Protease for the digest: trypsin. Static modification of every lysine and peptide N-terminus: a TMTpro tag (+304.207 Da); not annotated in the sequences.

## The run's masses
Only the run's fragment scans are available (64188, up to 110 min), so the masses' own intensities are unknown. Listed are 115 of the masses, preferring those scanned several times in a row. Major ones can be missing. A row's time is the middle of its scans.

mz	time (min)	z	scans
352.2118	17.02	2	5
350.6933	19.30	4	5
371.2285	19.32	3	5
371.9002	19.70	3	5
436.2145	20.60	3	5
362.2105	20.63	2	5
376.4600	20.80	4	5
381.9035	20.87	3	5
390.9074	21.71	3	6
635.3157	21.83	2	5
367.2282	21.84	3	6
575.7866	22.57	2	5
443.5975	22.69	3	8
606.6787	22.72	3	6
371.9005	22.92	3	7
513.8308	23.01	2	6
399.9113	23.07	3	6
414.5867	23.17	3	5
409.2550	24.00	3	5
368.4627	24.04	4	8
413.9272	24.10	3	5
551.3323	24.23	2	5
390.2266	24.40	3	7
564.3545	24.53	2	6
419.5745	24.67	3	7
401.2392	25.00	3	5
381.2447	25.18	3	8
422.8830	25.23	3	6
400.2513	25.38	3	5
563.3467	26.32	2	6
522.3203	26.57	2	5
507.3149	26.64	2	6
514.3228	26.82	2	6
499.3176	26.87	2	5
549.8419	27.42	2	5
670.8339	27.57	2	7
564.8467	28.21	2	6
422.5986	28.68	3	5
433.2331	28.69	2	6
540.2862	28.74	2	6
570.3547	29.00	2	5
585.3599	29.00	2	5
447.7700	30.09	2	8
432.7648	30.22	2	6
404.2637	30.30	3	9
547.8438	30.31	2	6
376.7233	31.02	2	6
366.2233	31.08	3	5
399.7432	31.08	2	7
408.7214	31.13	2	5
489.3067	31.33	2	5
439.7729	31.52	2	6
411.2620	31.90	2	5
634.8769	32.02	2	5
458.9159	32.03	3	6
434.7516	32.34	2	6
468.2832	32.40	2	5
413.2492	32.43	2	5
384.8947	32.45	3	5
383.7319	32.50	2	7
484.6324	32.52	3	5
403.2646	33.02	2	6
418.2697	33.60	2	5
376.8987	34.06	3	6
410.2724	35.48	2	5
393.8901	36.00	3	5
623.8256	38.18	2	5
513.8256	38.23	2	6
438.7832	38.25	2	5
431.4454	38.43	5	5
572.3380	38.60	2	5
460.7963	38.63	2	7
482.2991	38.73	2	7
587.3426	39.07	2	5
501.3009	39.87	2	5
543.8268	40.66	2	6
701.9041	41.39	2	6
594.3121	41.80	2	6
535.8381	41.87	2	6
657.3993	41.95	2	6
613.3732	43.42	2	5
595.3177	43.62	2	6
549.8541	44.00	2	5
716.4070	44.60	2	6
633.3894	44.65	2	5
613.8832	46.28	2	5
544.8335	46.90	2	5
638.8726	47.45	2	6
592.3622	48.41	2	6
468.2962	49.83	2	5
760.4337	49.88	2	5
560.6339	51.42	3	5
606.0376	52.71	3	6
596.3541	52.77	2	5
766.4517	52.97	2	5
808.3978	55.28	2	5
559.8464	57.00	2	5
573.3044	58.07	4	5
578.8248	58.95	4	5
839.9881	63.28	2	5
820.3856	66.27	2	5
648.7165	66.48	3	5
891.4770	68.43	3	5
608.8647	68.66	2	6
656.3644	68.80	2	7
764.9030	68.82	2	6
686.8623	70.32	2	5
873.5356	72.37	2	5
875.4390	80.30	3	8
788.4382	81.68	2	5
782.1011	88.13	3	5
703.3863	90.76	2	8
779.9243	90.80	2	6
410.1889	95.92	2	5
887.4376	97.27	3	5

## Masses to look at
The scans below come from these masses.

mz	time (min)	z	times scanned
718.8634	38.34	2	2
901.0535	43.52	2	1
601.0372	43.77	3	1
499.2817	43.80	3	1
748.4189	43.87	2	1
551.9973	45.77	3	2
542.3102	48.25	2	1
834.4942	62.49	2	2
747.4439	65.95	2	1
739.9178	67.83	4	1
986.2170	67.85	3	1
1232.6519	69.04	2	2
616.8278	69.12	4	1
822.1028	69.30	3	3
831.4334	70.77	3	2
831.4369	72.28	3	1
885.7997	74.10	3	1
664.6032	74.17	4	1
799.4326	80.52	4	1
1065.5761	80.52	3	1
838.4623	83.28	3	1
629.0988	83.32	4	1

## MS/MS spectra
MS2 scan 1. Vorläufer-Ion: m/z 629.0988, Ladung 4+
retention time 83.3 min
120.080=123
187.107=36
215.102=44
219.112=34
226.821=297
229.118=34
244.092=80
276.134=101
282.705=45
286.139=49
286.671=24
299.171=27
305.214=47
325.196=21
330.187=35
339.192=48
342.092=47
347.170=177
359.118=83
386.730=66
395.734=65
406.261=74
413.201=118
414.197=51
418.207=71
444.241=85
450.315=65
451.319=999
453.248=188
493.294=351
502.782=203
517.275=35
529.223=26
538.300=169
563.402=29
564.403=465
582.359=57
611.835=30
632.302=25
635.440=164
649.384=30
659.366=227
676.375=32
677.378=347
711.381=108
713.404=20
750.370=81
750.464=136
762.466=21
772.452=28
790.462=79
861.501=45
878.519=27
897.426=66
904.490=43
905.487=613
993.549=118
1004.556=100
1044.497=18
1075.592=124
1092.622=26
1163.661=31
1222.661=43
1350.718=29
Assignments:
451.319 y1
905.487 b6
564.403 y2
493.294 b2
677.378 b4
659.366 b4-H2O
347.170 int(AFQ)
538.300 y7-NH3²⁺
635.440 y3
750.464 y4
1075.592 b8
120.080 F immonium
993.549 y6
413.201 int(PSID)
711.381 y10-NH3²⁺
276.134 int(FQ)
1004.556 b7
359.118 int(DQD)
244.092 int(DQ)
790.462 b5
406.261 b1
418.207 int(AFQA)
414.197 int(QAVD)
286.139 int(DVA)
305.214 intact tag
282.705 y2²⁺
861.501 y5-NH3
215.102 int(DV)
1222.661 b9
187.107 int(DV-CO)
229.118 int(ID)
219.112 int(AF)
1163.661 y8
649.384 a4
1350.718 b10
772.452 b5-H2O
299.171 int(QAV)
878.519 y5
1092.622 y7
762.466 a5
Proposed sequence: TSPSIDVAFQAVDQDALK, probability 99%

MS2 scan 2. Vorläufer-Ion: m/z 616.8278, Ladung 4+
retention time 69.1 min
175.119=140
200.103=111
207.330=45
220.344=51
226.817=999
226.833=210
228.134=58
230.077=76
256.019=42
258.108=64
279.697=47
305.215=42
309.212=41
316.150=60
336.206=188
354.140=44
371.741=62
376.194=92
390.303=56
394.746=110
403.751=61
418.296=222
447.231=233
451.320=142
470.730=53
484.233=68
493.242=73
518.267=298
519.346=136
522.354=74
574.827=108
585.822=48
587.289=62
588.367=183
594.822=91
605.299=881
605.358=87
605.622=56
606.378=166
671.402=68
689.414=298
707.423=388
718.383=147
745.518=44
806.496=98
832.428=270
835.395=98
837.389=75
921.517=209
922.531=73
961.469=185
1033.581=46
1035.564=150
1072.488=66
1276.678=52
Assignments:
605.299 y6
707.423 b4
518.267 y5
689.414 b4-H2O
832.428 y8
447.231 y4
418.296 b1
921.517 b6
961.469 y9
588.367 b3-H2O
606.378 b3
1035.564 b7
718.383 y7
175.119 y1
519.346 b2
200.103 int(AQ)
806.496 b5
376.194 y3
230.077 int(DN)
258.108 int(QE)
587.289 y6-H2O
316.150 int(TVD)
228.134 int(NL)
390.303 a1
305.215 intact tag
Proposed sequence: LTSTVDNLGVAQENLSAANSR, probability 99%

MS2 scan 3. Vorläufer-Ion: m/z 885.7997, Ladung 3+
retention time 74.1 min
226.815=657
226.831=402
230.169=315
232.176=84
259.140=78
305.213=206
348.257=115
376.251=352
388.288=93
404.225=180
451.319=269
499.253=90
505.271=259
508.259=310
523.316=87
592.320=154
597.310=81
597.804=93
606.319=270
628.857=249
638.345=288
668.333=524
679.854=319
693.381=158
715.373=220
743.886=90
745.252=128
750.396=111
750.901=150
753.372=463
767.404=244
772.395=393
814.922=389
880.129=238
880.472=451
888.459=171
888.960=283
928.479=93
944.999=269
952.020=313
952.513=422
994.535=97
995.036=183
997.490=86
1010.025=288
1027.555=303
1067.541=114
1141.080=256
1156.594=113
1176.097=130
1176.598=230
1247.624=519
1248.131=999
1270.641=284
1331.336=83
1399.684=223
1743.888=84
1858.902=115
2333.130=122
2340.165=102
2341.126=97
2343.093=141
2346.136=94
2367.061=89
Assignments:
668.333 y5
753.372 b4
952.513 y13²⁺ isotope
814.922 b9²⁺
376.251 b1
952.020 y13²⁺
1027.555 y8
638.345 b3
1270.641 y10
888.960 b10²⁺ isotope
944.999 b11²⁺
505.271 y4
628.857 b6²⁺
767.404 y6
880.129 precursor-NH3³⁺
1399.684 y11
305.213 intact tag
995.036 b12²⁺ isotope
404.225 y3
888.459 b10²⁺
693.381 b7²⁺
750.901 b8²⁺ isotope
348.257 a1
1067.541 b13-NH3²⁺
1156.594 y9
750.396 b8²⁺
994.535 b12²⁺
523.316 b2
259.140 y2-NH3
Proposed sequence: AFDDAKENEFLVYTQTR, probability 99%

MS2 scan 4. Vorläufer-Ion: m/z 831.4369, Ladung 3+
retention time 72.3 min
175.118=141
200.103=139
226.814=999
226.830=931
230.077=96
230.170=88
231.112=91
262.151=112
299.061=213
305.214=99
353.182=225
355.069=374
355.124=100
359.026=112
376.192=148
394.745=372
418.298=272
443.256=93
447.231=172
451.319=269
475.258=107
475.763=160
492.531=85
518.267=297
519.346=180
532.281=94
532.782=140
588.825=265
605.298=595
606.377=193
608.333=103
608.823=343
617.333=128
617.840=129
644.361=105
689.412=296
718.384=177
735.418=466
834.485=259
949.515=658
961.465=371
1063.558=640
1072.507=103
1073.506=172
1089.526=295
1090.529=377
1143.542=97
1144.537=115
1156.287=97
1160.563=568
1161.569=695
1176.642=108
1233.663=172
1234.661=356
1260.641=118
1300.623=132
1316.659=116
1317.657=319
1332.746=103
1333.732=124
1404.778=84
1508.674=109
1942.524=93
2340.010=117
Against scan 2, this peptide measures about 28.01 Da heavier. Shared peaks include scan 2's b3, y1, y3, y4, y5, y6, y7 and y9. Moved by the same mass: that scan's b4 to 735.418, b5 to 834.485, b6 to 949.515, b7 to 1063.558.
Assignments:
1161.569 y11 isotope
949.515 b6
1063.558 b7
605.298 y6
1160.563 y11
735.418 b4
1090.529 y10 isotope
961.465 y9
518.267 y5
1089.526 y10
418.298 b1
834.485 b5
606.377 b3
519.346 b2
718.384 y7
447.231 y4
1233.663 b9
376.192 y3
175.118 y1
200.103 int(AQ)
1316.659 y13
1144.537 y11-NH3 isotope
262.151 y2
1176.642 b8
1072.507 y10-NH3
305.214 intact tag
1143.542 y11-NH3
230.077 int(DN)
Proposed sequence: LTST[Formyl]VDNLGVAQENLSAANSR, probability 85% or LTS[Formyl]TVDNLGVAQENLSAANSR, probability 5%
Positional isomers that this scan does not fully resolve.

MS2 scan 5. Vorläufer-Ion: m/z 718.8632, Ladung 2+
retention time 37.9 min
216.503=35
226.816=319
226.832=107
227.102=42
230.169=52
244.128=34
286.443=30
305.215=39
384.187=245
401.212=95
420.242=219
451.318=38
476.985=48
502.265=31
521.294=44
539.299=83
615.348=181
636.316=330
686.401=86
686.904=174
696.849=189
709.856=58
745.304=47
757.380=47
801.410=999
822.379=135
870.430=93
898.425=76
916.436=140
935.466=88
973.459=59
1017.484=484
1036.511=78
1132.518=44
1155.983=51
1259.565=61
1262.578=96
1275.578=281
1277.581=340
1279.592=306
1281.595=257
Assignments:
801.410 y7
1017.484 y9
636.316 b3
384.187 y3-NH3
420.242 b1
615.348 y5
916.436 y8
822.379 b5
401.212 y3
935.466 b6
1036.511 b7
898.425 y8-H2O
709.856 precursor-H2O²⁺
521.294 b2
227.102 int(PE)
305.215 intact tag
502.265 y4
Proposed sequence: DTN[Deamidated]GELTPER, probability 99%

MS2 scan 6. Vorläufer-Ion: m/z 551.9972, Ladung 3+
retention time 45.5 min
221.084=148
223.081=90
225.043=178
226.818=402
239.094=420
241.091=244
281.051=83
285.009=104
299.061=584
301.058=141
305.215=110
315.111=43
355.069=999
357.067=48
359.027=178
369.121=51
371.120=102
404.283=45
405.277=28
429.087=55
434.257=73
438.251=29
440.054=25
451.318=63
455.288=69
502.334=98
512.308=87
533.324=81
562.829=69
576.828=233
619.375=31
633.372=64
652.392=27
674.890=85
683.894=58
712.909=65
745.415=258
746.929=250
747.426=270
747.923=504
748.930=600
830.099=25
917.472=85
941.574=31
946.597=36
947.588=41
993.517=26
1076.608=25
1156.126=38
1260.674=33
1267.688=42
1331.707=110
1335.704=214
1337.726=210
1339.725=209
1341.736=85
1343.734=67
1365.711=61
Assignments:
745.415 y6
576.828 b5²⁺
305.215 intact tag
502.334 y4
512.308 b4²⁺
917.472 y8
674.890 b7-H2O²⁺
455.288 b3²⁺
633.372 b6²⁺
683.894 b7²⁺
Proposed sequence: KGDNEITIR, probability 90%

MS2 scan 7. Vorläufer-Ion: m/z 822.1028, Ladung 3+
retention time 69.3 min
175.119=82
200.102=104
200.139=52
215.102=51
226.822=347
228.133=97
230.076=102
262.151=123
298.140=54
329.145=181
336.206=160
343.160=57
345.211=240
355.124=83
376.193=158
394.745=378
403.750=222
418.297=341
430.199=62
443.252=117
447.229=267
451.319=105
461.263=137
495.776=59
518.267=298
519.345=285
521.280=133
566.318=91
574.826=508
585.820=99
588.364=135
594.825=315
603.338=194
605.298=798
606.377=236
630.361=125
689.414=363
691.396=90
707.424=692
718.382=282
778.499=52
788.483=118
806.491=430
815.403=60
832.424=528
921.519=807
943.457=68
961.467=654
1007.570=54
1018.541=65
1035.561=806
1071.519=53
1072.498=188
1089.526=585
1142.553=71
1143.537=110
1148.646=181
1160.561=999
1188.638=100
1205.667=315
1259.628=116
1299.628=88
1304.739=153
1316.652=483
The same neutral mass as scan 2, at another charge and at about the same time. Recurring here: scan 2's y1, y3, y4, y5, y6, y7, y8 and y9.
Assignments:
1160.561 y11
921.519 b6
1035.561 b7
605.298 y6
707.424 b4
961.467 y9
1089.526 y10
832.424 y8
1316.652 y13
806.491 b5
689.414 b4-H2O
418.297 b1
1205.667 b9
518.267 y5
519.345 b2
718.382 y7
447.229 y4
606.377 b3
1072.498 y10-NH3
329.145 int(VDN)
1148.646 b8
376.193 y3
1304.739 b10
588.364 b3-H2O
262.151 y2
788.483 b5-H2O
1259.628 y12
1143.537 y11-NH3
200.102 int(AQ)
230.076 int(DN)
1188.638 b9-NH3
228.133 int(NL)
1299.628 y13-NH3
175.119 y1
1142.553 y11-H2O
943.457 y9-H2O
1018.541 b7-NH3
430.199 y4-NH3
815.403 y8-NH3
343.160 int(DNL)
1007.570 a7
1071.519 y10-H2O
778.499 a5
200.139 int(NL-CO)
215.102 int(VD)
Proposed sequence: LTSTVDNLGVAQENLSAANSR, probability 99%

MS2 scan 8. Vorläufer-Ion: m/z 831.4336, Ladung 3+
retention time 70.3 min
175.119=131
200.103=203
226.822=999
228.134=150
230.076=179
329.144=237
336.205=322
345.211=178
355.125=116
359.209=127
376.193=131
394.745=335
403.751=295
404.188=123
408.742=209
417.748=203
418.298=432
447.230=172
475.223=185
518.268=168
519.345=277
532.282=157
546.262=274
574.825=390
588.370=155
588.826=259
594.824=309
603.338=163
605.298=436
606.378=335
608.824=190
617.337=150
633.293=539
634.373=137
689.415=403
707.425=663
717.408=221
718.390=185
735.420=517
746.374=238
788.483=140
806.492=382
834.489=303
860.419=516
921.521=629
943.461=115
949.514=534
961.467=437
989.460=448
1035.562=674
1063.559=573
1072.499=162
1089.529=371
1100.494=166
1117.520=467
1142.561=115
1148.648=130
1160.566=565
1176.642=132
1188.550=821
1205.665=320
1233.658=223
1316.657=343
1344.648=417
Assignments:
1188.550 y11
1035.562 b7
707.425 b4
921.521 b6
633.293 y6
860.419 y8
1117.520 y10
989.460 y9
418.298 b1
1344.648 y13
689.415 b4-H2O
806.492 b5
606.378 b3
1205.665 b9
519.345 b2
746.374 y7
329.144 int(VDN)
200.103 int(AQ)
230.076 int(DN)
447.230 y4
518.268 y5
1100.494 y10-NH3
588.370 b3-H2O
228.134 int(NL)
788.483 b5-H2O
175.119 y1
376.193 y3
1148.648 b8
Proposed sequence: LTSTVDNLGVAQENLS[Formyl]AANSR, probability 45% or LTSTVDNLGVAQENLSAANS[Formyl]R, probability 40%
Positional isomers that this scan does not fully resolve.

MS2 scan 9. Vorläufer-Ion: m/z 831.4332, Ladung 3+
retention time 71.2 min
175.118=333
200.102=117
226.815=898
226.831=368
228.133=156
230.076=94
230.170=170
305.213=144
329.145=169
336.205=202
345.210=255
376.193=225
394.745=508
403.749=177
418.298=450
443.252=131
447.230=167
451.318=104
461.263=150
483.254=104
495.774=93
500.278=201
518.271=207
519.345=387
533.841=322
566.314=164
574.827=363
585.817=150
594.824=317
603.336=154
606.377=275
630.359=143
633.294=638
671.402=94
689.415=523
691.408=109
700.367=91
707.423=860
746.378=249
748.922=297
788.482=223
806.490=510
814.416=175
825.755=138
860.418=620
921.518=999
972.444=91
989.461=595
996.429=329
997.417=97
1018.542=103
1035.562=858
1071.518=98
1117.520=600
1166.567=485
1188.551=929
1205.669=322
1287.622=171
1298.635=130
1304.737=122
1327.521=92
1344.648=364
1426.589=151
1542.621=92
Same precursor as scan 4. A modification may sit on another residue here, which would move the fragments between the two sites. Shared peaks include scan 4's b1, b2, b3, y1, y3, y4 and y5.
Assignments:
921.518 b6
1188.551 y11
707.423 b4
1035.562 b7
633.294 y6
860.418 y8
1117.520 y10
989.461 y9
689.415 b4-H2O
806.490 b5
418.298 b1
519.345 b2
1344.648 y13
175.118 y1
1205.669 b9
606.377 b3
746.378 y7
376.193 y3
788.482 b5-H2O
518.271 y5
1287.622 y12
329.145 int(VDN)
447.230 y4
228.133 int(NL)
305.213 intact tag
825.755 precursor-NH3³⁺
1304.737 b10
200.102 int(AQ)
1018.542 b7-NH3
230.076 int(DN)
972.444 y9-NH3
Proposed sequence: LTSTVDNLGVAQENLS[Formyl]AANSR, probability 90%

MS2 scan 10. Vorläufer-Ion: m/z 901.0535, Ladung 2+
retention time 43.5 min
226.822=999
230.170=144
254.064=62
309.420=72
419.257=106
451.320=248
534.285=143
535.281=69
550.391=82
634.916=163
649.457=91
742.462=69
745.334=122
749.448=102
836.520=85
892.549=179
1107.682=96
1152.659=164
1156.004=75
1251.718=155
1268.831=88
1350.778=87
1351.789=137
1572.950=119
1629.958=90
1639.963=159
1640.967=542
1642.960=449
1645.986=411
Assignments:
451.320 y1
1152.659 b5
1251.718 b6
534.285 b2
1351.789 b7 isotope
419.257 b1
649.457 y3
1350.778 b7
550.391 y2
Proposed sequence: NDKGEVVK, probability 98%

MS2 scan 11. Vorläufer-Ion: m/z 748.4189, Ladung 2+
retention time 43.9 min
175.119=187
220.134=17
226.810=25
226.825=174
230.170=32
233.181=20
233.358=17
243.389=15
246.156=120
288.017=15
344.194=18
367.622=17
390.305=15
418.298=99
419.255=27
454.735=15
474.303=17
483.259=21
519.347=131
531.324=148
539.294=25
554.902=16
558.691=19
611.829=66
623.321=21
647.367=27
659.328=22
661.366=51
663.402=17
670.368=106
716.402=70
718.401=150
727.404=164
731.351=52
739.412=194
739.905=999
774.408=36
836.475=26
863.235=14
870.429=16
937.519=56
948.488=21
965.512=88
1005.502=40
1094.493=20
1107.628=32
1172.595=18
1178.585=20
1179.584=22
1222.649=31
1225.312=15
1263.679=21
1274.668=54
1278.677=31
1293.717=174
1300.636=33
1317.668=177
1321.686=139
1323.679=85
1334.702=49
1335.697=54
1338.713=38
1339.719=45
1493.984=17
Assignments:
739.905 precursor-NH3²⁺
739.412 precursor-H2O²⁺
175.119 y1
531.324 y5
965.512 b5
611.829 b8²⁺
937.519 a5
661.366 b9²⁺
1005.502 b6-NH3
774.408 y7
1222.649 b8
419.255 b1
836.475 b4
539.294 y9²⁺
483.259 b5²⁺
948.488 b5-NH3
344.194 y3-NH3
474.303 y4
Proposed sequence: NFRNEGISVR, probability 98%

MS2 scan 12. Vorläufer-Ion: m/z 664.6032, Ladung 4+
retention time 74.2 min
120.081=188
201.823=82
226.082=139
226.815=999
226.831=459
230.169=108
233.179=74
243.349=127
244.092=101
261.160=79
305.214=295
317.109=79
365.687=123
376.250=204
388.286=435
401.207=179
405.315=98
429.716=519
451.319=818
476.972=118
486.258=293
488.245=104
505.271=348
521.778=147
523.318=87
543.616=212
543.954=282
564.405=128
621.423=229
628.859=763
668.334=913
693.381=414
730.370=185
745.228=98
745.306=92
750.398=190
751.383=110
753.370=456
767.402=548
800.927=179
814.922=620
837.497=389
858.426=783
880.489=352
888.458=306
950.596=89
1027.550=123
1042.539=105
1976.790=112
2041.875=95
The same neutral mass as scan 3, in a different charge state and at about the same time. The peaks in common include scan 3's b7²⁺, b8²⁺, b9²⁺, b10²⁺, y4, y5, y6 and y8.
Assignments:
668.334 y5
628.859 b6²⁺
814.922 b9²⁺
767.402 y6
753.370 b4
693.381 b7²⁺
880.489 y7
505.271 y4
888.458 b10²⁺
305.214 intact tag
376.250 b1
750.398 b8²⁺
120.081 F immonium
226.082 int(EN-H2O)
1027.550 y8
488.245 y4-NH3
244.092 int(EN)
523.318 b2
261.160 int(FL)
Proposed sequence: AFDDAKENEFLVYTQTR, probability 99%

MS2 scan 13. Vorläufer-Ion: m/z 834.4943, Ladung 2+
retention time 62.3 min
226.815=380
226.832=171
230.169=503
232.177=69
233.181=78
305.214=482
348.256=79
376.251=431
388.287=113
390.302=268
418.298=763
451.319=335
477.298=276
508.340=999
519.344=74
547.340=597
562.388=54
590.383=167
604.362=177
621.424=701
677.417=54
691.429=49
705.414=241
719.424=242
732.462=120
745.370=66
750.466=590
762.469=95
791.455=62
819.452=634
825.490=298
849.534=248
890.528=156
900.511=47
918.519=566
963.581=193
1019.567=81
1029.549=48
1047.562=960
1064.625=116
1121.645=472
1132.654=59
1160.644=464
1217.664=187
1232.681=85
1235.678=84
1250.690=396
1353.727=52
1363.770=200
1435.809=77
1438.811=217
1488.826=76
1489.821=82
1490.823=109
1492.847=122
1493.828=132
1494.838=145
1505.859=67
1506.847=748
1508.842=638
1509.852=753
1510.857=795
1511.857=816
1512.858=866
Assignments:
508.340 y2
1047.562 b7
418.298 b1
621.424 y3
819.452 b5
547.340 b2
750.466 y4
918.519 b6
305.214 intact tag
1121.645 y8
1160.644 b8
1250.690 y9
451.319 y1
825.490 precursor-H2O²⁺
390.302 a1
849.534 y5
705.414 b4
963.581 y6
1217.664 b9
604.362 b3
890.528 a6
732.462 y4-H2O
1064.625 y7
1232.681 y9-H2O
1019.567 a7
519.344 a2
791.455 a5
1132.654 a8
677.417 a4
1029.549 b7-H2O
900.511 b6-H2O
Proposed sequence: LEGTNVELGK, probability 99%

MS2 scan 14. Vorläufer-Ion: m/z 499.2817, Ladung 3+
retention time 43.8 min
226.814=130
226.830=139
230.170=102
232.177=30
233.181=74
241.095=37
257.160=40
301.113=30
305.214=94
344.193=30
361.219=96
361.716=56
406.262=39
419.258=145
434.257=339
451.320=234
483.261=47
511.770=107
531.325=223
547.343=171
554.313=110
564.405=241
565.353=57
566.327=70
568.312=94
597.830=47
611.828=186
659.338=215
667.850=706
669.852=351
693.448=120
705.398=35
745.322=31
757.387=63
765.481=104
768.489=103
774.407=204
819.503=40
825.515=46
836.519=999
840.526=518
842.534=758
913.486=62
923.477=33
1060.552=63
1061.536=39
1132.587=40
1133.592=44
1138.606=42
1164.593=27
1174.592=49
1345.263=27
Same neutral mass as scan 11, at another charge and at about the same time. Shared peaks include that scan's b1, b5²⁺, b8²⁺, y5 and y7.
Assignments:
531.325 y5
774.407 y7
611.828 b8²⁺
419.258 b1
511.770 b6²⁺
361.219 y3
568.312 b7²⁺
305.214 intact tag
566.327 b2
1060.552 y9-NH3
757.387 y7-NH3
913.486 y8-NH3
361.716 b3²⁺
483.261 b5²⁺
257.160 y2-NH3
705.398 b3-NH3
344.193 y3-NH3
Proposed sequence: NFRNEGISVR, probability 99%

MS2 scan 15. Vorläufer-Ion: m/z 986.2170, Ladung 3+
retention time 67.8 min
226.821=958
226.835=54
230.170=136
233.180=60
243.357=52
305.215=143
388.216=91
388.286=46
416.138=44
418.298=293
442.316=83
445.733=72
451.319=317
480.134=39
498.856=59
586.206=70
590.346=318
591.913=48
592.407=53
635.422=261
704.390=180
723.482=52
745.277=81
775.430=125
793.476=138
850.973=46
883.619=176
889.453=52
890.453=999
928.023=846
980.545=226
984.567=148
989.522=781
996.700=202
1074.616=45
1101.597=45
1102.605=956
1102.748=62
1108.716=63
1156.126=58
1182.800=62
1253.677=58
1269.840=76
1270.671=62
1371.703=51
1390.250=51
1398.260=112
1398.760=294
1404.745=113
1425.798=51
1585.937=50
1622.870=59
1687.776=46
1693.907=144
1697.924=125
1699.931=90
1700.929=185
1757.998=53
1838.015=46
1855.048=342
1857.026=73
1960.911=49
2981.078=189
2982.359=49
Assignments:
890.453 b6
1102.605 b8
928.023 y12²⁺
989.522 b7
1855.048 y12
590.346 b3
451.319 y1
418.298 b1
635.422 y6²⁺
980.545 precursor-NH3³⁺
996.700 y3
704.390 b4
883.619 y2
984.567 y13²⁺
305.215 intact tag
793.476 y9²⁺
775.430 b5
442.316 y2²⁺
1269.840 y6
586.206 int(PGDSND)
1182.800 y5
498.856 y3²⁺
1253.677 b19²⁺
1757.998 y11
1371.703 b11
1585.937 y9
591.913 y5²⁺
1838.015 y12-NH3
1074.616 a8
416.138 int(DNAD)
Proposed sequence: LGDNADVIPGDSNDSSVLKK, probability 99%

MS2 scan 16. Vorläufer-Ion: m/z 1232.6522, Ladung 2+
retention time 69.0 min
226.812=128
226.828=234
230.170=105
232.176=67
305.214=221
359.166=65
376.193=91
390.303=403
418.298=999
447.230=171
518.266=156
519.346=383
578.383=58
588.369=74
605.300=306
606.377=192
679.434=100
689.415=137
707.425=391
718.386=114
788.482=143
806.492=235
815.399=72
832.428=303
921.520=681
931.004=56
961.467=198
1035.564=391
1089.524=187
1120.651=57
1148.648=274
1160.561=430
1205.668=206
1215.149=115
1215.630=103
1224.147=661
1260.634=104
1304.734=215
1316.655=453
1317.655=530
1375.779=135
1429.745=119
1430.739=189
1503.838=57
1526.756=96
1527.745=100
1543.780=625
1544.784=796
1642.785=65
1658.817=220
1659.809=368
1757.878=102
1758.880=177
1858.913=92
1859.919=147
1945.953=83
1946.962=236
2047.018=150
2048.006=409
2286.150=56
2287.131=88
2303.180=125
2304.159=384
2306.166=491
The same neutral mass as scan 7, at another charge and at about the same time. Recurring here: that scan's y5, y6, y7, y8, y9, y10, y11 and y13.
Assignments:
418.298 b1
1544.784 y15 isotope
921.520 b6
1224.147 precursor-NH3²⁺
1543.780 y15
1317.655 y13 isotope
1316.655 y13
1160.561 y11
390.303 a1
707.425 b4
1035.564 b7
519.346 b2
1659.809 y16 isotope
605.300 y6
832.428 y8
1148.648 b8
806.492 b5
305.214 intact tag
1658.817 y16
1304.734 b10
1205.668 b9
961.467 y9
606.377 b3
1430.739 y14 isotope
1089.524 y10
1758.880 y17 isotope
447.230 y4
518.266 y5
2047.018 y20
1859.919 y18 isotope
788.482 b5-H2O
689.415 b4-H2O
1375.779 b11
1429.745 y14
718.386 y7
1757.878 y17
679.434 a4
1526.756 y15-NH3
1858.913 y18
376.193 y3
1945.953 y19
588.369 b3-H2O
815.399 y8-NH3
359.166 y3-NH3
578.383 a3
1120.651 a8
1503.838 b12
Proposed sequence: LTSTVDNLGVAQENLSAANSR, probability 99%

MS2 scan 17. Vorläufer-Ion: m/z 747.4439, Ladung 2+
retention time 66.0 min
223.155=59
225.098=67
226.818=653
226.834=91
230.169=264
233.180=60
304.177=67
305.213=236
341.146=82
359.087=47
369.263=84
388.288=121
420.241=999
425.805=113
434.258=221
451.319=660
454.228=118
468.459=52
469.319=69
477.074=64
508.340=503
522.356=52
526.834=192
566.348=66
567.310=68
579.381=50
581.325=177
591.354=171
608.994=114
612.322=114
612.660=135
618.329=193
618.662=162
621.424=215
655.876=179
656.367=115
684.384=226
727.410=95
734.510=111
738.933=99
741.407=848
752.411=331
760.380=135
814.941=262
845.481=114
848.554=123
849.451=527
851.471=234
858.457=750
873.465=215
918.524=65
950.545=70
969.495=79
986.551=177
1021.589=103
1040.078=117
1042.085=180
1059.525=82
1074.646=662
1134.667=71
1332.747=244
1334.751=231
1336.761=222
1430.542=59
Assignments:
420.241 b1
1074.646 y7
451.319 y1
508.340 y2
305.213 intact tag
873.465 b5
621.424 y3
986.551 b6
760.380 b4
848.554 y5
454.228 int(PENL)
734.510 y4
738.933 precursor-NH3²⁺
341.146 int(PEN)
567.310 int(PENLL)
Proposed sequence: DPENLLGK, probability 99%

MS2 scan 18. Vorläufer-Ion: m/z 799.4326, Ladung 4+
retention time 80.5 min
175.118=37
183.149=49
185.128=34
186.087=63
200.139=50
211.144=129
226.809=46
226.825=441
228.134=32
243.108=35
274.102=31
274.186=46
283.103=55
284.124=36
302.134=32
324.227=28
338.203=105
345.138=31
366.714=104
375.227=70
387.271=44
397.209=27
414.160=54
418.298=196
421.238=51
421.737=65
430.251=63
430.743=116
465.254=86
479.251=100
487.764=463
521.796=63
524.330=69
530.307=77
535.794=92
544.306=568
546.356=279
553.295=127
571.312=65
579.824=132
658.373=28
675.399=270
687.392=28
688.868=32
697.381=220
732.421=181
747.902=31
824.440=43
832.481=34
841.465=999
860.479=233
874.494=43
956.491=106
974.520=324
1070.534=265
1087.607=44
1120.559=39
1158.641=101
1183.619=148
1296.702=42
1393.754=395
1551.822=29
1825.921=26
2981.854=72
Assignments:
841.465 y7
1393.754 y12
974.520 b6
546.356 b2
675.399 b3
1070.534 y9
860.479 b5
697.381 y12²⁺
418.298 b1
732.421 b4
1183.619 y10
211.144 int(PL)
553.295 int(PLIND)
956.491 y8
1158.641 b8
465.254 y12³⁺
524.330 y4
186.087 int(GQ)
421.238 y7²⁺
200.139 int(NI-CO)
183.149 int(PL-CO)
274.186 y2
1087.607 b7
387.271 y3
824.440 y7-NH3
1296.702 y11
175.118 y1
284.124 int(VSD-H2O)
243.108 int(QN)
185.128 int(IA)
832.481 a5
302.134 int(VSD)
228.134 int(NI)
688.868 y12-NH3²⁺
747.902 y13²⁺
274.102 int(SDA)
345.138 int(DAGT)
1551.822 y14
324.227 int(PLI)
658.373 b3-NH3
687.392 y5
Proposed sequence: LQEGQNIALVSDAGTPLINDPGYHLVR, probability 99%

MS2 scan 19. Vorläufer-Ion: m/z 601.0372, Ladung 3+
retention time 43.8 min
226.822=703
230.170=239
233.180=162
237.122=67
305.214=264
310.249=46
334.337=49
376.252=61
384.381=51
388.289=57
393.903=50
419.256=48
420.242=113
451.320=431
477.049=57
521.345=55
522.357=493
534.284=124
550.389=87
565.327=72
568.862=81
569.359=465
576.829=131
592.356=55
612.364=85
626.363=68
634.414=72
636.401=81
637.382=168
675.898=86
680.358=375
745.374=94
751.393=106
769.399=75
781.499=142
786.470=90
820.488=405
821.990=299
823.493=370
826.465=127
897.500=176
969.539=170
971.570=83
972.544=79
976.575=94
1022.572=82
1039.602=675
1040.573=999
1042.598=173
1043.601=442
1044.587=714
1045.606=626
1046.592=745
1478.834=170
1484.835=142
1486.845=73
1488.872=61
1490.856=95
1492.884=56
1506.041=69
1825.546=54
Same neutral mass as scan 10, in a different charge state and at about the same time. Shared peaks include scan 10's b1, b2, y1 and y2.
Assignments:
451.320 y1
305.214 intact tag
576.829 b5²⁺
534.284 b2
550.389 y2
675.898 b7²⁺
634.414 y6²⁺
626.363 b6²⁺
419.256 b1
Proposed sequence: NDKGEVVK, probability 90%

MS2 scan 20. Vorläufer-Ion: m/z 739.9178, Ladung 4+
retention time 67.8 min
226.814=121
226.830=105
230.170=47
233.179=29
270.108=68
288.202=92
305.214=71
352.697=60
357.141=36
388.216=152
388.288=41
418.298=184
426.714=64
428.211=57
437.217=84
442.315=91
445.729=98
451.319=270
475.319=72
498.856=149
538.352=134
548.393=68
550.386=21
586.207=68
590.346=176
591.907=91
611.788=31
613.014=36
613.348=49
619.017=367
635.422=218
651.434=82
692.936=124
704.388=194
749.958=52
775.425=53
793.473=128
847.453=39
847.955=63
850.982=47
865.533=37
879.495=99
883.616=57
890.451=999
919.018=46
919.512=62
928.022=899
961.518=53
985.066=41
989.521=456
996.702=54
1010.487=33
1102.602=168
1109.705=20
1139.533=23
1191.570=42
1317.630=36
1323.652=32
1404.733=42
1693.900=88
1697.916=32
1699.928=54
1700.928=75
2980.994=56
Same neutral mass as scan 15, at another charge and at about the same time. Shared peaks include that scan's y2, y2²⁺, y3, y3²⁺, y5²⁺, y6²⁺, y9²⁺ and y12²⁺.
Assignments:
890.451 b6
928.022 y12²⁺
989.521 b7
619.017 y12³⁺
451.319 y1
635.422 y6²⁺
704.388 b4
418.298 b1
590.346 b3
1102.602 b8
498.856 y3²⁺
793.473 y9²⁺
692.936 y7²⁺
879.495 y11²⁺
442.315 y2²⁺
591.907 y5²⁺
475.319 b2
305.214 intact tag
586.207 int(PGDSND)
270.108 int(PGD)
548.393 y4²⁺
919.512 y12-NH3²⁺
883.616 y2
996.702 y3
775.425 b5
749.958 y8²⁺
850.982 y10²⁺
919.018 y12-H2O²⁺
357.141 int(PGDS)
Proposed sequence: LGDNADVIPGDSNDSSVLKK, probability 99%
Looks chimeric with: GQM[Oxidation]NTSAETIDVLSK, charge 3, m/z 740.07; its peaks: y2 538.352, y3 651.434, y5 865.533, b7 1010.487, b8 1139.533

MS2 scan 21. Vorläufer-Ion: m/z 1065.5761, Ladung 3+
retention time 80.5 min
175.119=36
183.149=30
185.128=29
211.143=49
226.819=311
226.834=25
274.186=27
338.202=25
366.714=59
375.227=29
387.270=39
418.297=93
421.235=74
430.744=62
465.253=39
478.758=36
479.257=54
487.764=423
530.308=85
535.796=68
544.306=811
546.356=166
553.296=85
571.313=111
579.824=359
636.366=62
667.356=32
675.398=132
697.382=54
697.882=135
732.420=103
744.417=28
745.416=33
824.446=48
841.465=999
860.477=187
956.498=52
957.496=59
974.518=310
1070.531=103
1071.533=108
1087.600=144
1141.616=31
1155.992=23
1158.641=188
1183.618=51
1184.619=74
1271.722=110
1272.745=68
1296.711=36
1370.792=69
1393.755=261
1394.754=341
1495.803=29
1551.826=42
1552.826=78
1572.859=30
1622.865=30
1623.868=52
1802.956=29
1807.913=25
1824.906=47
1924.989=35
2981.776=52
The same neutral mass as scan 18, in a different charge state and at about the same time. Shared peaks include scan 18's y7²⁺, y8, y9, y10, y11, y12, y12²⁺ and y14.
Assignments:
841.465 y7
1394.754 y12 isotope
974.518 b6
1393.755 y12
1158.641 b8
860.477 b5
546.356 b2
1087.600 b7
675.398 b3
1271.722 b9
1071.533 y9 isotope
1070.531 y9
732.420 b4
418.297 b1
553.296 int(PLIND)
1552.826 y14 isotope
421.235 y7²⁺
1184.619 y10 isotope
1370.792 b10
957.496 b6-NH3
697.382 y12²⁺
956.498 y8
1623.868 y15 isotope
1183.618 y10
211.143 int(PL)
824.446 y7-NH3
1824.906 y17
1551.826 y14
387.270 y3
175.119 y1
1296.711 y11
667.356 int(PGYHLV)
1141.616 b8-NH3
1622.865 y15
1572.859 b12
183.149 int(PL-CO)
185.128 int(IA)
744.417 y6
274.186 y2
Proposed sequence: LQEGQNIALVSDAGTPLINDPGYHLVR, probability 99%

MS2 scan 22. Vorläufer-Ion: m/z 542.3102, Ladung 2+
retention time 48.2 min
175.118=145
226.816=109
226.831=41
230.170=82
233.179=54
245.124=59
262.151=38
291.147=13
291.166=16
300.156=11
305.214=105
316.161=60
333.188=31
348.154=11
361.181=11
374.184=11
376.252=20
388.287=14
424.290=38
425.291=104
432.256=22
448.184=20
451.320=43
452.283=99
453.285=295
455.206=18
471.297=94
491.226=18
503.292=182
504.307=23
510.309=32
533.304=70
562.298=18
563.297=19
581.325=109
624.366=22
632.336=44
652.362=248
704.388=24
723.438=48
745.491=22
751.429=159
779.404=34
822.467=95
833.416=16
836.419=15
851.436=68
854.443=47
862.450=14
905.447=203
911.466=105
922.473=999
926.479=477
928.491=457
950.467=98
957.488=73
Assignments:
652.362 b3
503.292 y5
751.429 b4
175.118 y1
581.325 b2
305.214 intact tag
452.283 b1
822.467 b5
533.304 precursor-H2O²⁺
316.161 y3-NH3
245.124 y2-NH3
723.438 a4
632.336 y6
262.151 y2
424.290 a1
333.188 y3
432.256 y4
624.366 a3
300.156 int(EAV)
Proposed sequence: FEAVASR, probability 99%

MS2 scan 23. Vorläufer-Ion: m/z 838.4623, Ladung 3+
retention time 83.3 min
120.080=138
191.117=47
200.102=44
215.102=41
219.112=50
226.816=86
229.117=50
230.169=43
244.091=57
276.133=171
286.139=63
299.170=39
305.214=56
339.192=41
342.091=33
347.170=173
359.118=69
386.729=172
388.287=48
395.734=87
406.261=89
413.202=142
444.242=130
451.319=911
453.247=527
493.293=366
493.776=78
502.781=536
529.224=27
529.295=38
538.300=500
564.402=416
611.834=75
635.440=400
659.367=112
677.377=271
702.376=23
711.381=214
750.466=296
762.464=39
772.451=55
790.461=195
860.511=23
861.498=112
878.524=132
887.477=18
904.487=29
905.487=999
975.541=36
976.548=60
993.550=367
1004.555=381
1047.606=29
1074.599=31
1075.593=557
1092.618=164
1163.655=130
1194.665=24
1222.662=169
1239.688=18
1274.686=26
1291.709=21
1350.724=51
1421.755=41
The same neutral mass as scan 1, at another charge and at about the same time. Shared peaks include scan 1's y1, y2, y3, y4, y5, y6, y7 and y8.
Assignments:
905.487 b6
451.319 y1
1075.593 b8
538.300 y7-NH3²⁺
564.402 y2
635.440 y3
1004.555 b7
993.550 y6
493.293 b2
750.466 y4
677.377 b4
711.381 y10-NH3²⁺
790.461 b5
347.170 int(AFQ)
276.133 int(FQ)
1222.662 b9
1092.618 y7
413.202 int(PSID)
120.080 F immonium
878.524 y5
1163.655 y8
861.498 y5-NH3
659.367 b4-H2O
406.261 b1
359.118 int(DQD)
286.139 int(DVA)
244.091 int(DQ)
305.214 intact tag
772.451 b5-H2O
1350.724 b10
229.117 int(ID)
219.112 int(AF)
191.117 int(AF-CO)
200.102 int(QA)
1421.755 b11
215.102 int(DV)
299.170 int(QAV)
762.464 a5
975.541 y6-H2O
1074.599 y7-H2O
1274.686 y9-NH3
1194.665 a9
860.511 y5-H2O
1291.709 y9
887.477 b6-H2O
Proposed sequence: TSPSIDVAFQAVDQDALK, probability 99%

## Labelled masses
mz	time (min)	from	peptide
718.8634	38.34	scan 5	DTN[Deamidated]GELTPER
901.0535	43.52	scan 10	NDKGEVVK
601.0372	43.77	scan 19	NDKGEVVK
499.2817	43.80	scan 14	NFRNEGISVR
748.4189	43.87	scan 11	NFRNEGISVR
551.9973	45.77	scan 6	KGDNEITIR
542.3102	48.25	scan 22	FEAVASR
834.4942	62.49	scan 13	LEGTNVELGK
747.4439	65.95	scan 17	DPENLLGK
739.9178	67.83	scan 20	LGDNADVIPGDSNDSSVLKK
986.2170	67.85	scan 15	LGDNADVIPGDSNDSSVLKK
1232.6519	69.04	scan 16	LTSTVDNLGVAQENLSAANSR
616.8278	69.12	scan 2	LTSTVDNLGVAQENLSAANSR
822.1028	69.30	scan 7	LTSTVDNLGVAQENLSAANSR
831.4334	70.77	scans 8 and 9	LTSTVDNLGVAQENLS[Formyl]AANSR
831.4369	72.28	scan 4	LTST[Formyl]VDNLGVAQENLSAANSR (site uncertain)
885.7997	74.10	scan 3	AFDDAKENEFLVYTQTR
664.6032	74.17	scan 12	AFDDAKENEFLVYTQTR
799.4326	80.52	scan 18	LQEGQNIALVSDAGTPLINDPGYHLVR
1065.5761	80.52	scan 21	LQEGQNIALVSDAGTPLINDPGYHLVR
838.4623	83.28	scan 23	TSPSIDVAFQAVDQDALK
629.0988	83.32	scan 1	TSPSIDVAFQAVDQDALK